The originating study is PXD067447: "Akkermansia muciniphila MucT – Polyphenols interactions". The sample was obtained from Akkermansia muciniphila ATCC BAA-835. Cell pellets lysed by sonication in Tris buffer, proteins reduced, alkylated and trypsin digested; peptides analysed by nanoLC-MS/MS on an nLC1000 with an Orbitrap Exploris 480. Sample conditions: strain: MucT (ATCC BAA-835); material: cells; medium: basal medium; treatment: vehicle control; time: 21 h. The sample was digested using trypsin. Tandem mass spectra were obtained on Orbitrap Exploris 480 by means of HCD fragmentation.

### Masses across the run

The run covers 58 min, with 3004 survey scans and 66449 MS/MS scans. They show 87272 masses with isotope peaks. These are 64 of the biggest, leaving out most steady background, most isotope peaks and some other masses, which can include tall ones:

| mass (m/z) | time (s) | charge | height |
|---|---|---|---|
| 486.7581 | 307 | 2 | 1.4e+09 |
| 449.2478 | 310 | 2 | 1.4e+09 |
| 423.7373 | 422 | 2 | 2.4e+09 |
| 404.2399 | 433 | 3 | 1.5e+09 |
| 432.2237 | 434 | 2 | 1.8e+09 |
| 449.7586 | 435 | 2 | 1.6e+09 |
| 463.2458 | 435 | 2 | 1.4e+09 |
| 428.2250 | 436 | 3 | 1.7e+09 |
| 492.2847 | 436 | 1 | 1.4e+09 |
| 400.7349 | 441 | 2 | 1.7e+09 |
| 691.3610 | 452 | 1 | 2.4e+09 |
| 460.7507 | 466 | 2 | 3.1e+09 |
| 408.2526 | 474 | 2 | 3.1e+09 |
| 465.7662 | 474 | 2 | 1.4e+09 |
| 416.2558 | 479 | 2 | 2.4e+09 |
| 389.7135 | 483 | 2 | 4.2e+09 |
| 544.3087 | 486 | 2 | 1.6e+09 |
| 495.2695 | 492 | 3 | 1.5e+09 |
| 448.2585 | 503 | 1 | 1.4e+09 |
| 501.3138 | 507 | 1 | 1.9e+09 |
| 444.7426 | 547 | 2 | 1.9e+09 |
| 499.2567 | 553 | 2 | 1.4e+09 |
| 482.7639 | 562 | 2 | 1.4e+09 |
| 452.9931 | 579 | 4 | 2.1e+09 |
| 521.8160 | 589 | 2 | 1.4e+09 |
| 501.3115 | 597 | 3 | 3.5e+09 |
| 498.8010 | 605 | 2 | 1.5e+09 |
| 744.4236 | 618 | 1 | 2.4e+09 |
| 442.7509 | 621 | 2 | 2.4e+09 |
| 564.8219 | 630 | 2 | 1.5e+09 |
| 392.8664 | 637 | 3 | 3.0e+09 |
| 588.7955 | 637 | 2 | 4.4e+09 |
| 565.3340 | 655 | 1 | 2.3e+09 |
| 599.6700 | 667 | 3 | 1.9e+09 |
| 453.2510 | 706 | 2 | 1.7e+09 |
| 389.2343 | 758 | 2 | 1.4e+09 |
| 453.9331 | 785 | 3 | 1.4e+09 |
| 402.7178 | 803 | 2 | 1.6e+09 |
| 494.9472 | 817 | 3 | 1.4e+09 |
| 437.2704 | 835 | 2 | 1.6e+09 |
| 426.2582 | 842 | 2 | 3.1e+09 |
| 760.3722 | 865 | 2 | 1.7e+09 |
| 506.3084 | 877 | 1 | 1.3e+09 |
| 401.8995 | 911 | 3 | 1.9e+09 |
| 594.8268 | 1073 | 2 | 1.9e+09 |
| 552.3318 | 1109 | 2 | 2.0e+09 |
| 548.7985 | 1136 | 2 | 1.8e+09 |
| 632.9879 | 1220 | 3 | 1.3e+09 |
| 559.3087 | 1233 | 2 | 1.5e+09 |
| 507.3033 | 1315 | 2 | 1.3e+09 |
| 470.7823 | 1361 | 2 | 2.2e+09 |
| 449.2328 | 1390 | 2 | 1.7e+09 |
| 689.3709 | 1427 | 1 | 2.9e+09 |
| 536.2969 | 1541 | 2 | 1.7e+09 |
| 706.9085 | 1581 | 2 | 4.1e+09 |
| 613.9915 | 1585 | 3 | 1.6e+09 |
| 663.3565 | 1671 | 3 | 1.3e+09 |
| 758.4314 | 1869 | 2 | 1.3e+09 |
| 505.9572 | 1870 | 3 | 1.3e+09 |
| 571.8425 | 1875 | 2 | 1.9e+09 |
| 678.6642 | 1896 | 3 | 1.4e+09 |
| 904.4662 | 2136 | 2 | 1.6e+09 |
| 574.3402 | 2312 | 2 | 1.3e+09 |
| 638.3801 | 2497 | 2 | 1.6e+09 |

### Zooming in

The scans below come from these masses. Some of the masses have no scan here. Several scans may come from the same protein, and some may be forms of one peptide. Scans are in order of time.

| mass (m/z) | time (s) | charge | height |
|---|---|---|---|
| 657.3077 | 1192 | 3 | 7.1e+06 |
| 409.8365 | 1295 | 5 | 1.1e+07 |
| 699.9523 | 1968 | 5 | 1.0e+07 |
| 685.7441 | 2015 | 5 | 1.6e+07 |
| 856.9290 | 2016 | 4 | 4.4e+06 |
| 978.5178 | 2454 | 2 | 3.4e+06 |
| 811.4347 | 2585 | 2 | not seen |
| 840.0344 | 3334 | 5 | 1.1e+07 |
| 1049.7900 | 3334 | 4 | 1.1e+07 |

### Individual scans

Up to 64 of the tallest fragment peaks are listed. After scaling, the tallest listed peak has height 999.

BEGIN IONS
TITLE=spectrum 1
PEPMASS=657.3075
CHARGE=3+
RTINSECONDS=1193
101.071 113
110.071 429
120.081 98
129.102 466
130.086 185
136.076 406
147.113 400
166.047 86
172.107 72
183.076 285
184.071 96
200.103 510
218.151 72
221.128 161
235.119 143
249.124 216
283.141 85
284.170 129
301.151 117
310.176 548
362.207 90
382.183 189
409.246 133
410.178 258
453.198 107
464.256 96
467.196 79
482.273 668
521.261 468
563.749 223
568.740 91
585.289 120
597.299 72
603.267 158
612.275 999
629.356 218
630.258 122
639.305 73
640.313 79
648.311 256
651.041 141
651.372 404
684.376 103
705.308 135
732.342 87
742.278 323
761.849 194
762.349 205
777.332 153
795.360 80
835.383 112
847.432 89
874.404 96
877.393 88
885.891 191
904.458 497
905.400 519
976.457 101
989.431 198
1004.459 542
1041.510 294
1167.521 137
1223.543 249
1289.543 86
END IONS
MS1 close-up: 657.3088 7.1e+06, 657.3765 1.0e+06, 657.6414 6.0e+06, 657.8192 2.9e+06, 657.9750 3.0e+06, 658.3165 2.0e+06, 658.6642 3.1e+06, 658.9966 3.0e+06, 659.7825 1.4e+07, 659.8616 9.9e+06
Assignment: AQTFLADPHDNYDPTHK
Probability correct: 99%
Other possibilities: none
From: Acetolactate synthase (Amuc_1650, B2UM25)
Matched peaks: y10++ (612.275), y4+ (482.273), b2+ (200.103), y1-H2O+ (129.102), H immonium (110.071), Y immonium (136.076), y1+ (147.113), PHDNYD internal (742.278), b2-NH3+ (183.076), y10+ (1223.543), y9++ (563.749), TF internal (249.124), y13++ M+1 (762.349), y8+ (989.431), y13++ (761.849), y1-NH3+ (130.086), TF-CO internal (221.128), y10-H2O++ (603.267), PH internal (235.119), y12++ (705.308), y2+ (284.170), b3+ (301.151), Q immonium (101.071), y14++ (835.383), F immonium (120.081), y7+ (874.404), y4-H2O+ (464.256), TFL internal (362.207), y15-NH3++ (877.393), b3-H2O+ (283.141), a2+ (172.107), y5+ (597.299)
Apparently also in the isolation window: GSGAHGYFQVYK/2 at m/z 657.32, with y2+ (310.176), y3+ (409.246), b5+ (410.178), b6+ (467.196), y5+ (684.376), b8+ (777.332), y6+ (847.432), y7+ (904.458), b10+ (1004.459), y8+ (1041.510), b11+ (1167.521)

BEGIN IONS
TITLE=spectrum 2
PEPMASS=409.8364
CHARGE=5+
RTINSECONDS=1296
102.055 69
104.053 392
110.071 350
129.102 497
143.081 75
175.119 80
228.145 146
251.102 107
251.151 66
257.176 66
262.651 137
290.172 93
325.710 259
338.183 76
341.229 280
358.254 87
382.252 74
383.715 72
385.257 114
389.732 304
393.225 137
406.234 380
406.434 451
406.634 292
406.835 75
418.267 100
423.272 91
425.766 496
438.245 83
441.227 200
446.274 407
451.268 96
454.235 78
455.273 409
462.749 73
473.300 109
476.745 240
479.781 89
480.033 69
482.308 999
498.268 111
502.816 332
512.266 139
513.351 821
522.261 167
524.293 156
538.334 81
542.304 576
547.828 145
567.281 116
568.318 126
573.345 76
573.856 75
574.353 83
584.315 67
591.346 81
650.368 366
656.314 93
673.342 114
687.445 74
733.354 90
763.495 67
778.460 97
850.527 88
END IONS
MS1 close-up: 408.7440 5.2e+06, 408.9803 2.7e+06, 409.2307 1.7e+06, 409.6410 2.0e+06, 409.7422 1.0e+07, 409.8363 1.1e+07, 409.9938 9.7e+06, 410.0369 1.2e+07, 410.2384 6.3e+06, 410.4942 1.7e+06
Assignment: none found
Part of the spectrum fits: RALNSMLSLHPLRK/4 at m/z 409.74, with b2+ (228.145), b3+ (341.229), b4+ (455.273), y4+ (513.351), b5+ (542.304), b6+ (673.342), y6+ (763.495), y7+ (850.527)

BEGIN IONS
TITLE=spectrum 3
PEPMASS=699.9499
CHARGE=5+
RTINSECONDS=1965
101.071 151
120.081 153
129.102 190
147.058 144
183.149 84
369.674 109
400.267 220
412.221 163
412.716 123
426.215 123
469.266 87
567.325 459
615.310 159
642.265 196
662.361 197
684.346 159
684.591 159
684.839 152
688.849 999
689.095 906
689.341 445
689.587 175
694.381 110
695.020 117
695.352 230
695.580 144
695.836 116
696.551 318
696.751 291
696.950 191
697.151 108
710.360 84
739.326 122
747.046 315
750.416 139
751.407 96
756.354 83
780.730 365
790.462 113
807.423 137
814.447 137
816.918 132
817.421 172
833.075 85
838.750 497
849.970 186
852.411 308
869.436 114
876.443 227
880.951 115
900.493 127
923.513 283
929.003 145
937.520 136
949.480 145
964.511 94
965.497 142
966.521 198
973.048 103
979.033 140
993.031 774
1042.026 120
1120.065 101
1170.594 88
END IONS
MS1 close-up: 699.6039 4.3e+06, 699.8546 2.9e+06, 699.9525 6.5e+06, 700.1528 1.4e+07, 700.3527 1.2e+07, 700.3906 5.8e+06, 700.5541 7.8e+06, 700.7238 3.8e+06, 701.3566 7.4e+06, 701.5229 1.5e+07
Assignment: QTADKDPIIC[Propionamide]TGVGQHQMFAAQFFKFDKPR
Probability correct: 40%
Other possibilities: none
From: Acetolactate synthase (Amuc_1650, B2UM25), if the peptide is right
Matched peaks: y21+++ (838.750), y20+++ (780.730), prec-NH3^5 (696.551), y19+++ (747.046), b8-NH3+ (852.411), prec-NH3^5 M+1 (696.751), y17+++ M+1 (695.352), y22+++ (876.443), y3+ (400.267), y5+ (662.361), b6-NH3+ (642.265), prec-NH3^5 M+2 (696.950), y13++ M+1 (817.421), F immonium (120.081), a1+ (101.071), y15++ (949.480), b9-NH3+ (965.497), y7+ (937.520), y13++ (816.918), b8-H2O++ (426.215), b7-NH3+ (739.326), y17++ (1042.026), y17+++ (695.020), y14++ (880.951), b8+ (869.436), y6+ (790.462), b7-H2O++ (369.674), prec-NH3^5 M+3 (697.151), y19++ (1120.065), y12++ (751.407), b9-H2O+ (964.511), y20++ (1170.594), y7++ (469.266), b7+ (756.354)

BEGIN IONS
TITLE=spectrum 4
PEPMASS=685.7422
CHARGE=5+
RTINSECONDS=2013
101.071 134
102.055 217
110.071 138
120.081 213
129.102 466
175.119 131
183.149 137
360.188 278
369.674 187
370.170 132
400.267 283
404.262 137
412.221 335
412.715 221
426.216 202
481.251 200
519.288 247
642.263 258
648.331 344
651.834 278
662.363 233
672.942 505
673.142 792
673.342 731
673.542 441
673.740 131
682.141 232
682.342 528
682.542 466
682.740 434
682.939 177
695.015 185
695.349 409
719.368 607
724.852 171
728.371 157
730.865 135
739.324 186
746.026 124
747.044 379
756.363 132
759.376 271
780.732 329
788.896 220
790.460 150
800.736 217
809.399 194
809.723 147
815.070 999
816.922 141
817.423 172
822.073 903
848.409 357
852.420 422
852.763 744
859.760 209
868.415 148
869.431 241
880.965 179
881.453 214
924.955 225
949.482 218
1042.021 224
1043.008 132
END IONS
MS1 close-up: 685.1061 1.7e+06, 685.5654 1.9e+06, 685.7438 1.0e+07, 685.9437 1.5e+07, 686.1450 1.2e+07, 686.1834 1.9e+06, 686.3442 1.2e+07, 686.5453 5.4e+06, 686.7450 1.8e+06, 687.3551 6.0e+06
Assignment: QTADKDPIICTGVGQHQMFAAQFFKFDKPR
Probability correct: 90%
Other possibilities: none
From: Acetolactate synthase (Amuc_1650, B2UM25)
Matched peaks: y21+++ (815.070), y22+++ (852.763), prec-NH3^5 (682.342), prec-NH3^5 M+1 (682.542), prec-NH3^5 M+2 (682.740), b8-NH3+ (852.420), y17+++ M+1 (695.349), y19+++ (747.044), y20+++ (780.732), y3+ (400.267), b8+ (869.431), y5+ (662.363), prec-H2O^5 (682.141), y17++ (1042.021), y15++ (949.482), F immonium (120.081), b8-H2O++ (426.216), b7-H2O++ (369.674), b7-NH3+ (739.324), y17+++ (695.015), y14++ (880.965), prec-NH3^5 M+3 (682.939), y13++ M+1 (817.423), y6+ (790.460), y13++ (816.922), H immonium (110.071), a1+ (101.071), b7+ (756.363), b7-NH3++ (370.170), y1+ (175.119)

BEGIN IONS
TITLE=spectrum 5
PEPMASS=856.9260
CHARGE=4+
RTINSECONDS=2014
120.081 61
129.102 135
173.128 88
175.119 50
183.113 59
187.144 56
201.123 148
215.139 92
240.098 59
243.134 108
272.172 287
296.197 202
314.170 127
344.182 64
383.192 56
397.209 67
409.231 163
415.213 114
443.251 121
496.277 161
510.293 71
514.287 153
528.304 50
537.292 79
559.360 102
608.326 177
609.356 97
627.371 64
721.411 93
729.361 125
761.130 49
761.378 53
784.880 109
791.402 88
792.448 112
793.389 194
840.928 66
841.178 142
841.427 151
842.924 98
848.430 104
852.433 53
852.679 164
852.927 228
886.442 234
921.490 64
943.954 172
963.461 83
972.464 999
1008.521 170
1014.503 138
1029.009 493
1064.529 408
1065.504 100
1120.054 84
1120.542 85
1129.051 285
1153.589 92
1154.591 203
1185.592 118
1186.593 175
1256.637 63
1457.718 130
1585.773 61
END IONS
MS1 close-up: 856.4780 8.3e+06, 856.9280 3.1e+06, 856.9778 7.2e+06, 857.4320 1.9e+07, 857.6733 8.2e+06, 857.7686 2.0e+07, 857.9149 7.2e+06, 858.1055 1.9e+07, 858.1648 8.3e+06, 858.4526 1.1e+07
Assignment: QTADKDPIICTGVGQHQMFAAQFFKFDKPR
Probability correct: 60%
Other possibilities: none
From: Acetolactate synthase (Amuc_1650, B2UM25), if the peptide is right
Matched peaks: y2+ (272.172), prec-NH3++++ M+1 (852.927), b11+ (1186.593), prec-NH3++++ (852.679), y19++ (1120.054), F immonium (120.081), prec-H2O++++ (852.433), y1+ (175.119)
Apparently also in the isolation window: VTIEALGDSVQGGSTFSEALAQHPR/3 at m/z 857.43, with b2+ (201.123), y3+ (409.231), b4+ (443.251), b5+ (514.287), y4+ (537.292), y5+ (608.326), b6+ (627.371), y6+ (721.411), y7+ (792.448), y8+ (921.490), y9+ (1008.521), y11+ (1256.637), y14+ (1457.718), y15+ (1585.773)

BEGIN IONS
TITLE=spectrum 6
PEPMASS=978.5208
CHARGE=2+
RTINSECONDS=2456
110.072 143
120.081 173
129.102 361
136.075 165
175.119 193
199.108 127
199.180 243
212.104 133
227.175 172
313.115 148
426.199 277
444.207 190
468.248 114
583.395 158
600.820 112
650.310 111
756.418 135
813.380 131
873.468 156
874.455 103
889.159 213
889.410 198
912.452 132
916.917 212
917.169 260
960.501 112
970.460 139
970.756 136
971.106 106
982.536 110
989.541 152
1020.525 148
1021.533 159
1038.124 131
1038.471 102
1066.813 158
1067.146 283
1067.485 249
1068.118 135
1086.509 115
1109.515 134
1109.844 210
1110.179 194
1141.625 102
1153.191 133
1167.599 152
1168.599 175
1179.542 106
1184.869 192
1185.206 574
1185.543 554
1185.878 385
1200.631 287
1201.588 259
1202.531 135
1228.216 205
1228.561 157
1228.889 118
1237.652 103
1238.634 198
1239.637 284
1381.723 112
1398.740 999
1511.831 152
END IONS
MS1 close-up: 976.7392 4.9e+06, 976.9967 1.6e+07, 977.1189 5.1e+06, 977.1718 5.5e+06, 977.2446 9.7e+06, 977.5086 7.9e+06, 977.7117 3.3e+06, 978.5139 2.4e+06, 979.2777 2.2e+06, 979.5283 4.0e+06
Assignment: GDASILPTPNPEQISLFR at M+1
Probability correct: 85%
Other possibilities: none
From: Putative substrate-binding protein of aliphatic sulfonate ABC transporter (Amuc_1297, B2URN6)
Matched peaks: y12+ (1398.740), y10+ (1200.631), b5-H2O+ (426.199), y1+ (175.119), b5+ (444.207), F immonium (120.081), y13+ (1511.831), y8+ (989.541), b4-H2O+ (313.115), y13++ (756.418), PEQI internal (468.248), y12-NH3+ (1381.723), y10++ (600.820)

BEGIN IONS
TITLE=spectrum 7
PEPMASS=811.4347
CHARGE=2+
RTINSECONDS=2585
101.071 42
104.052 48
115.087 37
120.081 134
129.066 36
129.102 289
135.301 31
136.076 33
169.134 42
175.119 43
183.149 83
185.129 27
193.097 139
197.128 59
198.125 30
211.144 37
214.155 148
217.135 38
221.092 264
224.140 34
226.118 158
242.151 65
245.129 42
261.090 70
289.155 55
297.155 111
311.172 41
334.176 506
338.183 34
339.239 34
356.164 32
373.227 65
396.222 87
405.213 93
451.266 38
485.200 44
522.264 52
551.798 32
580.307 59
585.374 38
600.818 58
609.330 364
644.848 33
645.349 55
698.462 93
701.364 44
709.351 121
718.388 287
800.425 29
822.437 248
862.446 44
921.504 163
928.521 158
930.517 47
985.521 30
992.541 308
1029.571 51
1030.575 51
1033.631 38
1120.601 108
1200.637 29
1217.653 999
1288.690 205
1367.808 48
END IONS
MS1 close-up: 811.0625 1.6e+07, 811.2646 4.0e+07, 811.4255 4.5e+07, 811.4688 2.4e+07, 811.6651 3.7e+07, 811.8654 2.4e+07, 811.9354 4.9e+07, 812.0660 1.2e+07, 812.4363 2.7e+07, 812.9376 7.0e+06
Assignment: GYIAPQAVIEELYR
Probability correct: 99%
Other possibilities: none
From: Acetolactate synthase (Amuc_1650, B2UM25)
Matched peaks: y10+ (1217.653), b3+ (334.176), y10++ (609.330), y8+ (992.541), b2+ (221.092), y6+ (822.437), y11+ (1288.690), y7+ (921.504), PQ internal (226.118), a2+ (193.097), y5+ (709.351), APQ internal (297.155), y9+ (1120.601), b4+ (405.213), PQAV internal (396.222), y4+ (580.307), y10-NH3++ (600.818), b7+ (701.364), y1+ (175.119), Q immonium (101.071), y3+ (451.266), y2+ (338.183), Y immonium (136.076), y11++ (644.848), y9-H2O++ (551.798), PQ-CO internal (198.125), b8+ (800.425), IA internal (185.129)

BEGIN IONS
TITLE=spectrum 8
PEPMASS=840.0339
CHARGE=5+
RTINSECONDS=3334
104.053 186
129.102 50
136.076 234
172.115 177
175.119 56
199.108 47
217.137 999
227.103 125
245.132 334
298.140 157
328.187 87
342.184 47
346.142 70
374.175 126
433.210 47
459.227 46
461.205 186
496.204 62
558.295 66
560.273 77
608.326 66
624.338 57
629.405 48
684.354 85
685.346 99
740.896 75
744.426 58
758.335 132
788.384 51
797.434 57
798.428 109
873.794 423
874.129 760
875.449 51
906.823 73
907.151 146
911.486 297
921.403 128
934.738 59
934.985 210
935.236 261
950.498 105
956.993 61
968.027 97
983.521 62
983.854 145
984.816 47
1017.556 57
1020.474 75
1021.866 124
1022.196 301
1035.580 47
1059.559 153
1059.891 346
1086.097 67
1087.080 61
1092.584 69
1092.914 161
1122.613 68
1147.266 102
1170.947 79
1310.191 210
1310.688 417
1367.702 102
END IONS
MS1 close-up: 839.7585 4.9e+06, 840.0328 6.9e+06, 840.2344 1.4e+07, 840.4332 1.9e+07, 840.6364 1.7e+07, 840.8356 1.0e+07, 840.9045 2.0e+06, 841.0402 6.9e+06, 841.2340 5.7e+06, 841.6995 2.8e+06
Assignment: MIESPEAYVLDVMVPHDVHVLPMILGGMSYKDVILER
Probability correct: 99%
Other possibilities: none
From: Acetolactate synthase (Amuc_1650, B2UM25)
Matched peaks: a2+ (217.137), y23+++ M+1 (874.129), y23+++ (873.794), y11+ (1310.688), y28+++ M+1 (1059.891), b2+ (245.132), y27+++ M+1 (1022.196), y16++ (911.486), Y immonium (136.076), y23++ (1310.191), M immonium (104.053), b4+ (461.205), y29+++ M+1 (1092.914), PEA internal (298.140), y28+++ (1059.559), y24+++ M+1 (907.151), y26+++ M+1 (983.854), b7+ (758.335), b8+ (921.403), b3+ (374.175), PE internal (227.103), y27+++ (1021.866), y25+++ (950.498), y12+ (1367.702), PHDVHV internal (685.346), y17++ (968.027), VLD internal (328.187), y12++ (684.354), PEAYV internal (560.273), b9+ (1020.474), y13++ (740.896), y24+++ (906.823), DVM internal (346.142), y29+++ (1092.584), y9+ (1122.613), y19++ (1086.097), y26+++ (983.521), y6+ (744.426), y14++ (797.434), y18++ (1017.556), y1+ (175.119), y5+ (629.405), a4+ (433.210), y8+ (1035.580), PE-CO internal (199.108), LPM internal (342.184), LDVM internal (459.227)

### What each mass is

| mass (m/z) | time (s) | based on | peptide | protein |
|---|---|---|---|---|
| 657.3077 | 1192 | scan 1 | AQTFLADPHDNYDPTHK | Acetolactate synthase (B2UM25) |
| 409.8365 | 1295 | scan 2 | unknown | - |
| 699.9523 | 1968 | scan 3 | QTADKDPIIC[Propionamide]TGVGQHQMFAAQFFKFDKPR (only a guess) | Acetolactate synthase (B2UM25), if the peptide is right |
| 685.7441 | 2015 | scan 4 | QTADKDPIICTGVGQHQMFAAQFFKFDKPR | Acetolactate synthase (B2UM25) |
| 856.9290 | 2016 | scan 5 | QTADKDPIICTGVGQHQMFAAQFFKFDKPR (uncertain) | Acetolactate synthase (B2UM25), if the peptide is right |
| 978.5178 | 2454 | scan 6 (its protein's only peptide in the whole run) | GDASILPTPNPEQISLFR at M+1 | Putative substrate-binding protein of aliphatic sulfonate ABC transporter (B2URN6) (rests on one peptide) |
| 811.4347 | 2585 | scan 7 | GYIAPQAVIEELYR | Acetolactate synthase (B2UM25) |
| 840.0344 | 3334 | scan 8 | MIESPEAYVLDVMVPHDVHVLPMILGGMSYKDVILER | Acetolactate synthase (B2UM25) |
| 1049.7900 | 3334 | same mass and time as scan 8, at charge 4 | MIESPEAYVLDVMVPHDVHVLPMILGGMSYKDVILER | Acetolactate synthase (B2UM25) |

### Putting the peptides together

- Scans 1, 4, 7 and 8: 4 peptides of Acetolactate synthase (Amuc_1650, B2UM25). These scans cover residues 383-426, 508-524 and 560-596 of its 617 residues. Scans 3 and 5 may belong here too.